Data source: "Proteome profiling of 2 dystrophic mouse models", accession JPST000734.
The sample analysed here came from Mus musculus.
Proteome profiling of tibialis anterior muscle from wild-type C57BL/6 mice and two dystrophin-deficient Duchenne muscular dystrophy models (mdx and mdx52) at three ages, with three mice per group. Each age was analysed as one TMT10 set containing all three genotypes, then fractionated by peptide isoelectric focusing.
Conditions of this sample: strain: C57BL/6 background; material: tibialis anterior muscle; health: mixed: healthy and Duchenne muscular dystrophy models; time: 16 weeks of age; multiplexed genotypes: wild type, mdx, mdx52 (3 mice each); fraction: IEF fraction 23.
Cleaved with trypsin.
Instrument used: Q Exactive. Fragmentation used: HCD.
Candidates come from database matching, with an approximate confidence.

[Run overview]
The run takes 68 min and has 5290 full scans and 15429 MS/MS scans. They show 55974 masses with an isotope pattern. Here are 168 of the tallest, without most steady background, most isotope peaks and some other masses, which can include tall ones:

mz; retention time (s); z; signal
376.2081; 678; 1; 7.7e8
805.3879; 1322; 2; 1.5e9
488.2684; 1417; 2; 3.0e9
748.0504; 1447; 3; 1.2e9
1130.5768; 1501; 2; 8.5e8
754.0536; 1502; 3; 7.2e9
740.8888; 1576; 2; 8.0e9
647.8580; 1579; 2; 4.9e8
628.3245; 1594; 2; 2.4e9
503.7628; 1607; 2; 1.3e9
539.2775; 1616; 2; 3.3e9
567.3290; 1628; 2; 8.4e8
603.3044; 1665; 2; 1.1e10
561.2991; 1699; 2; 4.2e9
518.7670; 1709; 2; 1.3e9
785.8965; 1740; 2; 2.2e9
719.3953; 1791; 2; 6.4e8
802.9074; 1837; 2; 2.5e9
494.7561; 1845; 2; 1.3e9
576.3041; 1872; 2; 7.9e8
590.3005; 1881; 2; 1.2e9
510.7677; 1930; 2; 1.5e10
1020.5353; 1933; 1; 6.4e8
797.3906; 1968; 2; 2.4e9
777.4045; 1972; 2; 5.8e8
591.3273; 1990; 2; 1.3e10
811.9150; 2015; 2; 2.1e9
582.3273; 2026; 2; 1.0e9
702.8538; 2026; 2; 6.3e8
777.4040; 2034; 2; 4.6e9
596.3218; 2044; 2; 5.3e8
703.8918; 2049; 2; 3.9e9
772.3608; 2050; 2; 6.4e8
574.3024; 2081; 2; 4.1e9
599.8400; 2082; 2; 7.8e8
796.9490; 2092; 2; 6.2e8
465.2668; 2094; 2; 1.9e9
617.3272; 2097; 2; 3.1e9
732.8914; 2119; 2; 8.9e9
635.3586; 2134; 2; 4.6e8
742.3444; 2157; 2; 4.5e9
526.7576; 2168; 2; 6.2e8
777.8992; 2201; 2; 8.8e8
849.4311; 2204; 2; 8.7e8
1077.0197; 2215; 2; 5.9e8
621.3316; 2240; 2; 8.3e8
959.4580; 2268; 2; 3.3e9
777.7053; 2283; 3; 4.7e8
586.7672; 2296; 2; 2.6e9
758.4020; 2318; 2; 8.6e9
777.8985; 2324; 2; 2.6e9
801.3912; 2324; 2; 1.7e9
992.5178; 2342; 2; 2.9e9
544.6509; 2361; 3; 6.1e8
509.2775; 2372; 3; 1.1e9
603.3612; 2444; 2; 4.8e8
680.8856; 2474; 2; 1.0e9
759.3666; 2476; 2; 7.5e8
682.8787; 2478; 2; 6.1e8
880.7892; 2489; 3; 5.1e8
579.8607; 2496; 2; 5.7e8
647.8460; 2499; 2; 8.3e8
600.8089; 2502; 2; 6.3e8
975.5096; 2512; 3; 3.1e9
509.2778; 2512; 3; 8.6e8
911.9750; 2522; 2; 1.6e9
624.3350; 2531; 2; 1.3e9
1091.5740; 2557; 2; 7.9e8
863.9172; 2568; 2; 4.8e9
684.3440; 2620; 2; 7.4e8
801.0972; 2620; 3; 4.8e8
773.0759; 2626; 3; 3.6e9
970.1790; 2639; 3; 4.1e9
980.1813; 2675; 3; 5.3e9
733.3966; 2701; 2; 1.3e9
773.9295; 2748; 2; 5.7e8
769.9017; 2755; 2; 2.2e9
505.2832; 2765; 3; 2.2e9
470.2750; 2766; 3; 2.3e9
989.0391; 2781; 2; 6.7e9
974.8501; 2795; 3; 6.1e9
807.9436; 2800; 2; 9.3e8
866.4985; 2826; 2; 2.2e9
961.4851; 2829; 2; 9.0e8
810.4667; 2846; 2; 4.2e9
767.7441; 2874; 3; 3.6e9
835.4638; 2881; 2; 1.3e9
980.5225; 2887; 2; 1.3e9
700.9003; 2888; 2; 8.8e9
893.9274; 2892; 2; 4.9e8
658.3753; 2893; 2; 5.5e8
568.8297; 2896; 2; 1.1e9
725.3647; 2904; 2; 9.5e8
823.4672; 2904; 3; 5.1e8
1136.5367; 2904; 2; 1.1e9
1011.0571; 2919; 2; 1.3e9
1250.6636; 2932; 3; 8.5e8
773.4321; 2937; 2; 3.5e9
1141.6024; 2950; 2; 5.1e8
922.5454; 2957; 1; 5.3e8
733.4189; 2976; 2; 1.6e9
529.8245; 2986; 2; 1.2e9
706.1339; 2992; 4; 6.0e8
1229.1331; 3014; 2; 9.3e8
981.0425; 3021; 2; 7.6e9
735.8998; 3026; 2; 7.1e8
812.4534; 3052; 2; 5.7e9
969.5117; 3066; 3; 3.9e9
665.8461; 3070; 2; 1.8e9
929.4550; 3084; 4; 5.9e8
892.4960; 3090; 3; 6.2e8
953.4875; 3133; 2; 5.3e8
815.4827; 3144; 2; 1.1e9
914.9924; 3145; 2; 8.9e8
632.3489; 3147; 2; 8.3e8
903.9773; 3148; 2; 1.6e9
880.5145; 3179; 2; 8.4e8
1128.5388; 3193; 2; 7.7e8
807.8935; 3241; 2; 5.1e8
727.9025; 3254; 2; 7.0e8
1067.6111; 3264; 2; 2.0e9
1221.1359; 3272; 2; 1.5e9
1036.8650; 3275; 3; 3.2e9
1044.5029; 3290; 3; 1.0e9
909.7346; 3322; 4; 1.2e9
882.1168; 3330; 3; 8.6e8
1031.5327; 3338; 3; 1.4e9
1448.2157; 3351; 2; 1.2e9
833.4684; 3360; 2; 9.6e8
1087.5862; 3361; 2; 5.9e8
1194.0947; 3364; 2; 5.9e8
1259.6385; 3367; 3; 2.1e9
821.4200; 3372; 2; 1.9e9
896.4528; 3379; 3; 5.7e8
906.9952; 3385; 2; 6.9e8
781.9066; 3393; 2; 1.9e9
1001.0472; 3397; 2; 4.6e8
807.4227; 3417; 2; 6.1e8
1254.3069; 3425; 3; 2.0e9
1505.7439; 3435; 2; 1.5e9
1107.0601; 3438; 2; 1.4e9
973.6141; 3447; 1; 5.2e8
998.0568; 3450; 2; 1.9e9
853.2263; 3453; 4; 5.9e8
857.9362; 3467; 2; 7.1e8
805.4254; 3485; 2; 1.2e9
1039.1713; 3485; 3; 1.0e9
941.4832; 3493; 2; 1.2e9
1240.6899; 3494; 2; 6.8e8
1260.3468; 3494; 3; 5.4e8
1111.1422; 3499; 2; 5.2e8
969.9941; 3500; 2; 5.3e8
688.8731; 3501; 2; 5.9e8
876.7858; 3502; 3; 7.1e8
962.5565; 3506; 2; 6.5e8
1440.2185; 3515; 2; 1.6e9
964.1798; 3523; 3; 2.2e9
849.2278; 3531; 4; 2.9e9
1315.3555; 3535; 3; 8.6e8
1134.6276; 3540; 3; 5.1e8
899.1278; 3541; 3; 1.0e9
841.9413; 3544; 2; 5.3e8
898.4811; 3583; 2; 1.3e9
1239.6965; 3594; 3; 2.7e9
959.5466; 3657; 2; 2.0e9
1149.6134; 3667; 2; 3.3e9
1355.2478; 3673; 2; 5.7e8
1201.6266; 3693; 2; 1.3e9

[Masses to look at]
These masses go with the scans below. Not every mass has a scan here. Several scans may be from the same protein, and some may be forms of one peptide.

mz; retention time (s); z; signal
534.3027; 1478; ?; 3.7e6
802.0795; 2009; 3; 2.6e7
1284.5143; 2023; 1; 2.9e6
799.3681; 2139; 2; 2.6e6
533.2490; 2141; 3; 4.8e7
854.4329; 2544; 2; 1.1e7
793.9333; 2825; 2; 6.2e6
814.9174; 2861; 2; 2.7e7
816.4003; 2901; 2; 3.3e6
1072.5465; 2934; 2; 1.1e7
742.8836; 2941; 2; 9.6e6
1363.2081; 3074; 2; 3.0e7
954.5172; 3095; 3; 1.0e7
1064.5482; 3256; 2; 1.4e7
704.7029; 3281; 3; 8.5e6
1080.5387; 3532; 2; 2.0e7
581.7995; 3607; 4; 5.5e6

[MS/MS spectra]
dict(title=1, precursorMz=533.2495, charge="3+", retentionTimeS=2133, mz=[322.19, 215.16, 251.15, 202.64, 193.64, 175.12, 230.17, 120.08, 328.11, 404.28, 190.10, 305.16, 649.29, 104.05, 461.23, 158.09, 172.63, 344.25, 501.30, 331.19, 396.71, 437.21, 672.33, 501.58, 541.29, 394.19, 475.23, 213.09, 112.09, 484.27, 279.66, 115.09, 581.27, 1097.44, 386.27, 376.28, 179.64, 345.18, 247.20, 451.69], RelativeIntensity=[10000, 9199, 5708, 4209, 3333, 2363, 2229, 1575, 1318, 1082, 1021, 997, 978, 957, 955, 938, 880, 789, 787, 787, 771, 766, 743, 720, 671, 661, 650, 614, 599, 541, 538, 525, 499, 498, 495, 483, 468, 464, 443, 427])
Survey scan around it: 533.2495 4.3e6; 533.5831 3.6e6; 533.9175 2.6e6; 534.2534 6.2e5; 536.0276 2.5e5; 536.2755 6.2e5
Marked peaks: 104.05 imm M, 112.09 imm R-NH3, 120.08 imm F, 158.09 y1-NH3+, 175.12 y1+, 193.64 b1++, 213.09 internal PD, 230.17 cleaved tag, 251.15 b2++, 279.66 b3++, 305.16 y2-NH3+, 322.19 y2+, 328.11 internal PDD, 345.18 b4++, 386.27 b1+, 437.21 y3+, 475.23 b6++, 484.27 b2-NH3+, 501.30 b2+, 541.29 b3-NH3+, 581.27 b8++, 649.29 y5+, 672.33 b4-NH3+, 1097.44 y9+
Candidates:
1) [+229.1629]-RN[+0.9840]GMMEPDDFR (prob. 99%)

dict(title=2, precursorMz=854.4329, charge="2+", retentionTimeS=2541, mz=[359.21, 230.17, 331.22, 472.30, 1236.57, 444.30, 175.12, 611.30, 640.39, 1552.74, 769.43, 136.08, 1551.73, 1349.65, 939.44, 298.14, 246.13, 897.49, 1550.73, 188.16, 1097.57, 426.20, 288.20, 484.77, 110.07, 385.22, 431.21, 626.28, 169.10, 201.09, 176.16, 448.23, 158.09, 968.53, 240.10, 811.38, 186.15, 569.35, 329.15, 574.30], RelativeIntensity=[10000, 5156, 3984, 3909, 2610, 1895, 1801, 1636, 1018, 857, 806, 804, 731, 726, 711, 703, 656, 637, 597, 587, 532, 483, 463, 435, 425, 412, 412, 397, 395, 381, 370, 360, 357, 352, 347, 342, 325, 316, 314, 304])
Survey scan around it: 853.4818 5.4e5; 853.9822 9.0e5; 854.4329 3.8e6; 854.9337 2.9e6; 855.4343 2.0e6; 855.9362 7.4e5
Marked peaks: 136.08 imm Y, 158.09 y1-NH3+, 169.10 internal PA, 175.12 y1+, 201.09 internal AE, 230.17 cleaved tag, 288.20 y2+, 298.14 internal PAE, 329.15 internal AEQ, 331.22 a1+, 359.21 b1+, 426.20 internal PAEQ, 431.21 y3-NH3+, 444.30 a2+, 448.23 y3+, 472.30 b2+, 569.35 b3+, 611.30 y4+, 626.28 internal PAEQAE, 640.39 b4+, 769.43 b5+, 811.38 y6+, 897.49 b6+, 939.44 y7+, 968.53 b7+, 1097.57 b8+, 1236.57 y10+, 1349.65 y11+
Candidates:
1) [+229.1629]-ELPAEQAEYC[+57.0215]IR (prob. 99%)

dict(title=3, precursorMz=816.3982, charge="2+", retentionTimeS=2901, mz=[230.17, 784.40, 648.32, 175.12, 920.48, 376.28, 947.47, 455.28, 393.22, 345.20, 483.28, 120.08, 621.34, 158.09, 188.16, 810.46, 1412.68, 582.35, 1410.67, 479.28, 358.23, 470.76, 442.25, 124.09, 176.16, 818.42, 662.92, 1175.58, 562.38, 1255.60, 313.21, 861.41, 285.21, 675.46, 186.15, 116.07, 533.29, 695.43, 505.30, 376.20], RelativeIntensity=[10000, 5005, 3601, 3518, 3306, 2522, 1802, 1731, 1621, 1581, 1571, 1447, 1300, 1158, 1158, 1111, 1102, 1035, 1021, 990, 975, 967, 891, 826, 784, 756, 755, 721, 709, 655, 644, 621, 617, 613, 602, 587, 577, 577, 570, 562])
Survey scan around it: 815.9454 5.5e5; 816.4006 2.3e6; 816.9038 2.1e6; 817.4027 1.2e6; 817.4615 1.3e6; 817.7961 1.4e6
Marked peaks: 120.08 imm F, 158.09 y1-NH3+, 175.12 y1+, 230.17 cleaved tag, 376.20 y3-NH3+, 393.22 y3+, 533.29 b3-CH4SO+, 621.34 y5+, 648.32 b4-CH4SO+, 784.40 p-CH4SO++, 818.42 b6-CH4SO+, 920.48 y8+, 947.47 b7-CH4SO+, 1175.58 b9-CH4SO+, 1255.60 y11+
Candidates:
1) [+229.1629]-M[+15.9949]GYDLGEVEFAR (prob. 75%)

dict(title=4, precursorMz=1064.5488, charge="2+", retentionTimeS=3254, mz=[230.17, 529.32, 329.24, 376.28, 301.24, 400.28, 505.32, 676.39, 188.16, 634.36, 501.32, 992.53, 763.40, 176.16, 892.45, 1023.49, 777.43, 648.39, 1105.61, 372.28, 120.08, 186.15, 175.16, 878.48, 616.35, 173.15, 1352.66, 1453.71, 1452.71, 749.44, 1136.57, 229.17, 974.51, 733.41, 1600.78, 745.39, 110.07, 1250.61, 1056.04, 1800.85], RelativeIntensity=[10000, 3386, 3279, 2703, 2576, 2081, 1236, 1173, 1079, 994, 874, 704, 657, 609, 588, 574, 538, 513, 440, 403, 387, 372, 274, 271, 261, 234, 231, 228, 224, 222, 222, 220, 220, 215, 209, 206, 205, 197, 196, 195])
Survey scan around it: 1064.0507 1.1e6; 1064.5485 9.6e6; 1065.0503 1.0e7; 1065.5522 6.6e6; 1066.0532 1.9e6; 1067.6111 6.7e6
Marked peaks: 120.08 imm F, 230.17 cleaved tag, 301.24 a1+, 329.24 b1+, 372.28 a2+, 376.28 y1+, 400.28 b2+, 501.32 a3+, 505.32 y2+, 529.32 b3+, 616.35 y3-H2O+, 634.36 y3+, 648.39 a4+, 676.39 b4+, 745.39 y4-H2O+, 749.44 a5+, 763.40 y4+, 777.43 b5+, 878.48 b6+, 892.45 y5+, 974.51 b7-H2O+, 992.53 b7+, 1023.49 y6+, 1056.04 p-NH3++, 1105.61 b8+, 1136.57 y7+, 1250.61 y8+, 1452.71 y10+, 1453.71 y10+ iso1
Candidates:
1) [+229.1629]-VAEFTTNLMEEEEK[+229.1629] (prob. 99%)

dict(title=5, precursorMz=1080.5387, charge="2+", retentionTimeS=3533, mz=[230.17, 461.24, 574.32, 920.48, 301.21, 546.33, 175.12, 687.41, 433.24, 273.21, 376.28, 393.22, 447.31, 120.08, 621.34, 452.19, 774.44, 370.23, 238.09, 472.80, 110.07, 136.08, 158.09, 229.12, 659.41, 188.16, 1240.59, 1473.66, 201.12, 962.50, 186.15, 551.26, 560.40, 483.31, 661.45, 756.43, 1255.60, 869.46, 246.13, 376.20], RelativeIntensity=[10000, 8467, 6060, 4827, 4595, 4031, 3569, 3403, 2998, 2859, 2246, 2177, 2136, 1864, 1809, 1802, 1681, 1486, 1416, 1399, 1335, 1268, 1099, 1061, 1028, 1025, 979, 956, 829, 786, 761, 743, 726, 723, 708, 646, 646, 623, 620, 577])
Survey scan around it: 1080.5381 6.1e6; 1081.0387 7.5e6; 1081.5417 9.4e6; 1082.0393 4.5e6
Marked peaks: 120.08 imm F, 136.08 imm Y, 158.09 y1-NH3+, 175.12 y1+, 201.12 internal IS, 229.12 internal DL, 230.17 cleaved tag, 273.21 a1+, 301.21 b1+, 376.20 y3-NH3+, 393.22 y3+, 433.24 a2+, 461.24 b2+, 546.33 a3+, 574.32 b3+, 621.34 y5+, 659.41 a4+, 687.41 b4+, 756.43 b5-H2O+, 774.44 b5+, 920.48 y8+, 962.50 b7+, 1240.59 b9+, 1255.60 y11+, 1473.66 y13+
Candidates:
1) [+229.1629]-AC[+57.0215]LISMGYDLGEVEFAR (prob. 99%)

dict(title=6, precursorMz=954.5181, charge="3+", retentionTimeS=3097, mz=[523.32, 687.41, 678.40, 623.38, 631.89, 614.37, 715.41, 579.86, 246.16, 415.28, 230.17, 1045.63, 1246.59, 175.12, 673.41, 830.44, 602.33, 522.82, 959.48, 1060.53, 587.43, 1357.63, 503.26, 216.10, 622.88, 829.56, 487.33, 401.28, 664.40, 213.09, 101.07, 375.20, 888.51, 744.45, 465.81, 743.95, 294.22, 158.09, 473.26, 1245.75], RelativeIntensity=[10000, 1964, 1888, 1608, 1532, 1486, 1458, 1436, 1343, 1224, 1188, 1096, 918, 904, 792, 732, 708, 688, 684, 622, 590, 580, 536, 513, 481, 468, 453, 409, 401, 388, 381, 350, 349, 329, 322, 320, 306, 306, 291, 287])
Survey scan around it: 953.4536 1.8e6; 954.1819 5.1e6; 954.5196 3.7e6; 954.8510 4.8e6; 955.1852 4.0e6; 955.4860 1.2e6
Marked peaks: 101.07 imm Q, 158.09 y1-NH3+, 175.12 y1+, 230.17 cleaved tag, 294.22 b1++, 401.28 b3++, 465.81 b4++, 523.32 b5++, 587.43 b1+, 1045.63 b5+
Candidates:
1) [+229.1629]-K[+229.1629]TLEDEAK[+229.1629]THEAQIQEM[+15.9949]R at M+1 (prob. 45%)

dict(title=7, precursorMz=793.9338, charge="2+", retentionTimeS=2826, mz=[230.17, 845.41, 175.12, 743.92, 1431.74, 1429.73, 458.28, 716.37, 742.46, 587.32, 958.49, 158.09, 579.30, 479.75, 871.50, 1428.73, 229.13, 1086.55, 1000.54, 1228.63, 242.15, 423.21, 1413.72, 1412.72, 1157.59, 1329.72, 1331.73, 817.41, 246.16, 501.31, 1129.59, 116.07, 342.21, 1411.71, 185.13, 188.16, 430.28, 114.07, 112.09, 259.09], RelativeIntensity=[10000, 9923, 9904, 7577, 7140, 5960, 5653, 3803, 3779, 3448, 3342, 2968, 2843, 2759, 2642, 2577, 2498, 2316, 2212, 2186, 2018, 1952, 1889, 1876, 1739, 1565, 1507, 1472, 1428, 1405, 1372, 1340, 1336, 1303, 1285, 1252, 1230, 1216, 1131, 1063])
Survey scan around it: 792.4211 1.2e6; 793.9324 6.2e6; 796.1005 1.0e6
Marked peaks: 112.09 imm R-NH3, 158.09 y1-NH3+, 175.12 y1+, 185.13 internal AL, 229.13 y2-NH3+, 230.17 cleaved tag, 242.15 internal LQ, 246.16 y2+, 259.09 internal EE, 342.21 y3-NH3+, 430.28 y4+, 458.28 b1+, 479.75 b5++, 501.31 y5+, 579.30 b7++, 587.32 b2+, 716.37 b3+, 742.46 y7+, 817.41 a4+, 845.41 b4+, 871.50 y8+, 958.49 b5+, 1000.54 y9+, 1086.55 b6+, 1129.59 y10+, 1157.59 b7+, 1228.63 b8+
Candidates:
1) [+229.1629]-K[+100.0160]EEELQAALAR (prob. 90%)

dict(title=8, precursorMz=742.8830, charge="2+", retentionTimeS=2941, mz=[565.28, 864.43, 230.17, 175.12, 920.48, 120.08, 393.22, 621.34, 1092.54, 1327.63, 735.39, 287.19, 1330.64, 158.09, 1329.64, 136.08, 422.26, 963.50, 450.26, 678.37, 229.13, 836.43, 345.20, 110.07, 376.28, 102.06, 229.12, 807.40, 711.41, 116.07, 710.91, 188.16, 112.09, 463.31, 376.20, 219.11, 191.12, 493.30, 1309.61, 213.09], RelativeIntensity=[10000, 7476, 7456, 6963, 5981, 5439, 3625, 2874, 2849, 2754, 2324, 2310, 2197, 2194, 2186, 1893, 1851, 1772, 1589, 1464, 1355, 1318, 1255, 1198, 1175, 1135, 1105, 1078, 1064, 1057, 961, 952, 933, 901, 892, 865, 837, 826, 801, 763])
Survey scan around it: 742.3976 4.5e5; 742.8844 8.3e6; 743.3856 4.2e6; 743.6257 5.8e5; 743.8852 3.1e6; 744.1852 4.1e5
Compared with scan 5, the neutral mass is about 675.31 Da lighter. The peaks in common include that scan's y1+, y3+, y5+ and y8+. Moved by the same mass: scan 5's b7+ to 287.19 (b1+ here), b9+ to 565.28 (b3+ here).
Marked peaks: 102.06 imm E, 112.09 imm R-NH3, 120.08 imm F, 136.08 imm Y, 158.09 y1-NH3+, 175.12 y1+, 191.12 internal FA-CO, 219.11 internal FA, 229.12 internal DL, 229.13 y2-NH3+, 230.17 cleaved tag, 287.19 b1+, 376.20 y3-NH3+, 393.22 y3+, 422.26 a2+, 450.26 b2+, 565.28 b3+, 621.34 y5+, 678.37 b4+, 735.39 b5+, 807.40 y7+, 836.43 a6+, 864.43 b6+, 920.48 y8+, 963.50 b7+, 1092.54 b8+
Candidates:
1) [+229.1629]-GYDLGEVEFAR (prob. 99%)

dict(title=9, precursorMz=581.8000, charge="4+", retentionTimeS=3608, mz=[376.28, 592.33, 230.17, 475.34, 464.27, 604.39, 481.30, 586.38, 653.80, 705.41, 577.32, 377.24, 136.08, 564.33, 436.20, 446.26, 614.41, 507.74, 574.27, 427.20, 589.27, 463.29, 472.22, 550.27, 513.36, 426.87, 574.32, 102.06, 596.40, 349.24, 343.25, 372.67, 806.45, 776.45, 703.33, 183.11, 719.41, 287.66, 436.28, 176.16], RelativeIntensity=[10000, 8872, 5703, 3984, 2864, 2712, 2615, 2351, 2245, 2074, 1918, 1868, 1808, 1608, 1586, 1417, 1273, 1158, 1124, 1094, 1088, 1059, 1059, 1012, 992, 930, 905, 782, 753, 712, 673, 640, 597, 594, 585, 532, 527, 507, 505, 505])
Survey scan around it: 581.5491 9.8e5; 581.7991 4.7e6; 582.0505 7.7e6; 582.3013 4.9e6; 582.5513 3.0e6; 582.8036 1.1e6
Marked peaks: 102.06 imm E, 136.08 imm Y, 230.17 cleaved tag, 349.24 a1+, 376.28 y1+, 377.24 b1+, 436.28 a2+, 446.26 b2-H2O+, 464.27 b2+, 475.34 y2+, 564.33 a3+, 574.32 y8++, 586.38 y3-H2O+, 592.33 b3+, 604.39 y3+, 705.41 b4+, 719.41 y4+, 776.45 b5+, 806.45 y5+
Candidates:
1) [+229.1629]-FSQLAEAYEVLSDEVK[+229.1629], carrying a calcium ion in place of two protons (+37.947 Da) at an undetermined site (prob. 90%)

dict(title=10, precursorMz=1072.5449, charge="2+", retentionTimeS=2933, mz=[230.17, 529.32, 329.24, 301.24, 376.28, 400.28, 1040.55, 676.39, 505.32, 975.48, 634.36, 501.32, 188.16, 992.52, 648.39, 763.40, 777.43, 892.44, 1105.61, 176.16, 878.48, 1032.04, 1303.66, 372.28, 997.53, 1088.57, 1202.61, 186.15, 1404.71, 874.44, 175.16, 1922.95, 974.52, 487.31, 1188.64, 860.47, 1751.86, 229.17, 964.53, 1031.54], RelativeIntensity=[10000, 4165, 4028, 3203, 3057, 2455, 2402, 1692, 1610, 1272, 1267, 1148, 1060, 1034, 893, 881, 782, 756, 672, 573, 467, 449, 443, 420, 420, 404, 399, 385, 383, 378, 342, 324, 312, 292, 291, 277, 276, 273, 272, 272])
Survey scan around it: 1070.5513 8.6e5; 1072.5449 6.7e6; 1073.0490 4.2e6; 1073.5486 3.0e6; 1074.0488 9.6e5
Compared with scan 4, the neutral mass is about 15.99 Da heavier. The peaks in common include that scan's b6+, b7+, b8+, y1+, y2+, y3+, y4+ and y5+.
Marked peaks: 230.17 cleaved tag, 301.24 a1+, 329.24 b1+, 372.28 a2+, 376.28 y1+, 400.28 b2+, 487.31 y2-H2O+, 501.32 a3+, 505.32 y2+, 529.32 b3+, 634.36 y3+, 648.39 a4+, 676.39 b4+, 763.40 y4+, 777.43 b5+, 860.47 b6-H2O+, 874.44 y5-H2O+, 878.48 b6+, 892.44 y5+, 964.53 a7+, 974.52 b7-H2O+, 975.48 y6-CH4SO+, 992.52 b7+, 1040.55 p-CH4SO++, 1088.57 y7-CH4SO+, 1105.61 b8+, 1188.64 b9-CH4SO+, 1202.61 y8-CH4SO+, 1303.66 y9-CH4SO+, 1404.71 y10-CH4SO+, 1751.86 y13-CH4SO+
Candidates:
1) [+229.1629]-VAEFTTNLM[+15.9949]EEEEK[+229.1629] (prob. 99%)

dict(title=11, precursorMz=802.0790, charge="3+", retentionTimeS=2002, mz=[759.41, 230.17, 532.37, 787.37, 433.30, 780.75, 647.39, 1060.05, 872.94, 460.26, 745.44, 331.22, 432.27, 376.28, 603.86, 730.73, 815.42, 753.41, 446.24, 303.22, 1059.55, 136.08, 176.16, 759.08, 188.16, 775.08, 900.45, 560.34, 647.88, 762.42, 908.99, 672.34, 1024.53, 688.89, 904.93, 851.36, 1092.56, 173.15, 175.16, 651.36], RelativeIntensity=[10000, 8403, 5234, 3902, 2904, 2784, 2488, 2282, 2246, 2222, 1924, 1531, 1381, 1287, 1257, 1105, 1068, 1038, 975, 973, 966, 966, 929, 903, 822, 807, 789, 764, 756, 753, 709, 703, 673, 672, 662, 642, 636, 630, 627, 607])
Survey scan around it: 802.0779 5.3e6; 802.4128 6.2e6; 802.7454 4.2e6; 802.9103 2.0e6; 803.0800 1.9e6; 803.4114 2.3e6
Marked peaks: 230.17 cleaved tag, 303.22 a1+, 331.22 b1+, 376.28 y1+, 432.27 a2+, 433.30 y2+, 460.26 b2+, 532.37 y3+, 560.34 y6++, 603.86 y7++, 647.39 y4+, 672.34 b4-CH4SO+, 762.42 y5+, 780.75 p-CH4SO+++, 787.37 b5-CH4SO+, 851.36 b5+, 900.45 b6-CH4SO+
Candidates:
1) [+229.1629]-TEM[+15.9949]EDLM[+15.9949]SSK[+229.1629]DDVGK[+229.1629] (prob. 99%)

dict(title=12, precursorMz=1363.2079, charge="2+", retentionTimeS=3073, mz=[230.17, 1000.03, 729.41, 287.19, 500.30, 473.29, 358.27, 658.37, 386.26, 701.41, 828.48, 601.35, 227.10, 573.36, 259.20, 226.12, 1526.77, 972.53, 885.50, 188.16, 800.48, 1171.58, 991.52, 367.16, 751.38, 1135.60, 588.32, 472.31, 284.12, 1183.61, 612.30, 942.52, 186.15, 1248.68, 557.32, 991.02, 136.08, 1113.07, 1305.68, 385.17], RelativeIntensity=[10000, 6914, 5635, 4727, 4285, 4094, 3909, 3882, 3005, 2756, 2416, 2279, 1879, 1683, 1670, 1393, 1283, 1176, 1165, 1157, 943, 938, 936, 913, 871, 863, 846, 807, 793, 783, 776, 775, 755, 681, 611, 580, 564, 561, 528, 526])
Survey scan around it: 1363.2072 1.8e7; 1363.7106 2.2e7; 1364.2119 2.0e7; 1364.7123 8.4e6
Marked peaks: 136.08 imm Y, 226.12 y2-H2O+, 227.10 y2-NH3+, 230.17 cleaved tag, 259.20 a1+, 284.12 internal PEG, 287.19 b1+, 358.27 a2+, 385.17 internal PEGT, 386.26 b2+, 472.31 a3+, 473.29 internal DK[+229.1629], 500.30 b3+, 573.36 a4+, 588.32 internal DK[+229.1629]D, 601.35 b4+, 612.30 y6-H2O+, 658.37 b5+, 701.41 a6+, 729.41 b6+, 751.38 internal YDK[+229.1629]D, 800.48 a7+, 828.48 b7+, 885.50 b8+, 942.52 b14++, 972.53 b9+, 991.02 b15-H2O++, 991.52 b15-NH3++, 1000.03 b15++, 1113.07 b17++, 1135.60 b10+, 1183.61 b19-NH3++, 1248.68 b11+, 1305.68 b21++, 1526.77 b13+
Candidates:
1) [+229.1629]-GVNTGAVGSYIYDK[+229.1629]DPEGTVQP (prob. 99%)

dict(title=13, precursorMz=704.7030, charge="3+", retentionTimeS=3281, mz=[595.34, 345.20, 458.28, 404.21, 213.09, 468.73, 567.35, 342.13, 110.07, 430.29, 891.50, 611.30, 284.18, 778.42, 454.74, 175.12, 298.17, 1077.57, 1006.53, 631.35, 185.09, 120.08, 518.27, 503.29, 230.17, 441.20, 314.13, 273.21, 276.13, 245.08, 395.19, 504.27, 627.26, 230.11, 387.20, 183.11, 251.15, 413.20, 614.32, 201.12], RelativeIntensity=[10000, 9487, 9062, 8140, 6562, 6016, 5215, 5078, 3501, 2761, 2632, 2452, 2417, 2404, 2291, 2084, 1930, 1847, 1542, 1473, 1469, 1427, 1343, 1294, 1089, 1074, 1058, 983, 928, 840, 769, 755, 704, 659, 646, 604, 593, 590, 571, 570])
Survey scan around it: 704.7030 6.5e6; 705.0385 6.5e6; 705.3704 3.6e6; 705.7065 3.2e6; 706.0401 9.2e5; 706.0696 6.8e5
Marked peaks: 110.07 imm H, 120.08 imm F, 175.12 y1+, 183.11 internal VT-H2O, 185.09 internal PD-CO, 201.12 internal VT, 213.09 internal PD, 230.11 internal TQ, 230.17 cleaved tag, 245.08 internal DE, 251.15 internal LH, 276.13 internal FQ, 298.17 b3++, 342.13 internal PDE, 345.20 b1+, 387.20 y3-NH3+, 404.21 b5++, 430.29 a2+, 441.20 internal PDEV, 458.28 b2+, 468.73 b6++, 503.29 y4+, 518.27 b7++, 567.35 a3+, 595.34 b3+, 611.30 b9++, 614.32 y5-NH3+, 627.26 internal PDEVAD, 631.35 y5+, 778.42 y6+, 891.50 y7+, 1006.53 y8+, 1077.57 y9+
Candidates:
1) [+229.1629]-DLHPDEVADLFQVTQR (prob. 99%)

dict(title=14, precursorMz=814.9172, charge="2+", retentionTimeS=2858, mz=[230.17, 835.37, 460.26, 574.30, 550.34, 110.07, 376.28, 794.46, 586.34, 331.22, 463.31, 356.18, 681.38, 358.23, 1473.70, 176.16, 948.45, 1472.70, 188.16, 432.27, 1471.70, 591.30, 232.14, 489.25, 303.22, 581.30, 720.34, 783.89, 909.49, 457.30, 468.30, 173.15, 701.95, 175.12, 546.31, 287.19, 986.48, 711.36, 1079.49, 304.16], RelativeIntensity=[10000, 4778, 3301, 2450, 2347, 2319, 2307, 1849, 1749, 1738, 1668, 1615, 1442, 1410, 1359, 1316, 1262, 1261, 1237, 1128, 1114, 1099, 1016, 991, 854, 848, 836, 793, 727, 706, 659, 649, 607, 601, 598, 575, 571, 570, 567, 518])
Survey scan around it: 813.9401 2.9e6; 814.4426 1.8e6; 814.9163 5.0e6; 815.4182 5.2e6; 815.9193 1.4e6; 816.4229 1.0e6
Relative to scan 11, the neutral mass is about 775.40 Da lighter. The peaks in common include scan 11's b1+, b2+ and y1+.
Marked peaks: 230.17 cleaved tag, 303.22 a1+, 331.22 b1+, 376.28 y1+, 432.27 a2+, 460.26 b2+, 463.31 y2+, 550.34 y3+, 591.30 b3+, 681.38 y4+, 720.34 b4+, 794.46 y5+, 835.37 b5+, 909.49 y6+, 948.45 b6+, 1079.49 b7+
Candidates:
1) [+229.1629]-TEMEDLMSSK[+229.1629] (prob. 99%)

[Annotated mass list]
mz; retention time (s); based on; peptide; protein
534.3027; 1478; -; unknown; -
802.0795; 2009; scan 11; [+229.1629]-TEM[+15.9949]EDLM[+15.9949]SSK[+229.1629]DDVGK[+229.1629]; Myh9
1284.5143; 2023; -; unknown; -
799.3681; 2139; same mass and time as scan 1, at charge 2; [+229.1629]-RN[+0.9840]GMMEPDDFR; Actn3
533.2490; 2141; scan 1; [+229.1629]-RN[+0.9840]GMMEPDDFR; Actn3
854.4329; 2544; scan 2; [+229.1629]-ELPAEQAEYC[+57.0215]IR; Actn3
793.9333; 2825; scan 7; [+229.1629]-K[+100.0160]EEELQAALAR; Myh9 (or a close relative)
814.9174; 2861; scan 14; [+229.1629]-TEMEDLMSSK[+229.1629]; Myh9
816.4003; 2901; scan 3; [+229.1629]-M[+15.9949]GYDLGEVEFAR (uncertain); Actn3, if the peptide is right
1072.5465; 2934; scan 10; [+229.1629]-VAEFTTNLM[+15.9949]EEEEK[+229.1629]; Myh9
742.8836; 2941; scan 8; [+229.1629]-GYDLGEVEFAR; Actn3
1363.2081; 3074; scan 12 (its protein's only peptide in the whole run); [+229.1629]-GVNTGAVGSYIYDK[+229.1629]DPEGTVQP; Crip2 (rests on one peptide)
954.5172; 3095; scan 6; [+229.1629]-K[+229.1629]TLEDEAK[+229.1629]THEAQIQEM[+15.9949]R at M+1 (only a guess); Myh9, if the peptide is right
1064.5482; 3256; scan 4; [+229.1629]-VAEFTTNLMEEEEK[+229.1629]; Myh9
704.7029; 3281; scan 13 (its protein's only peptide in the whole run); [+229.1629]-DLHPDEVADLFQVTQR; Fhit (rests on one peptide)
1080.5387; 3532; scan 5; [+229.1629]-AC[+57.0215]LISMGYDLGEVEFAR; Actn3
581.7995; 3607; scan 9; [+229.1629]-FSQLAEAYEVLSDEVK[+229.1629] plus a calcium ion in place of two protons (+37.947 Da), site not determined; Dnaja3

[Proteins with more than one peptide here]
- Scans 1, 2, 5 and 8: 4 peptides of Alpha-actinin-3 (Actn3, O88990). These scans cover residues 775-802 and 859-870 of its 900 residues. Scan 3 may belong here too.
- Scans 4, 7, 10, 11 and 14: 4 peptides of Myosin-9 (Myh9, Q8VDD5). These scans cover residues 1001-1014, 1081-1091 and 1504-1518 of its 1960 residues. 1 of the peptides could also come from a close relative. Scan 6 may belong here too.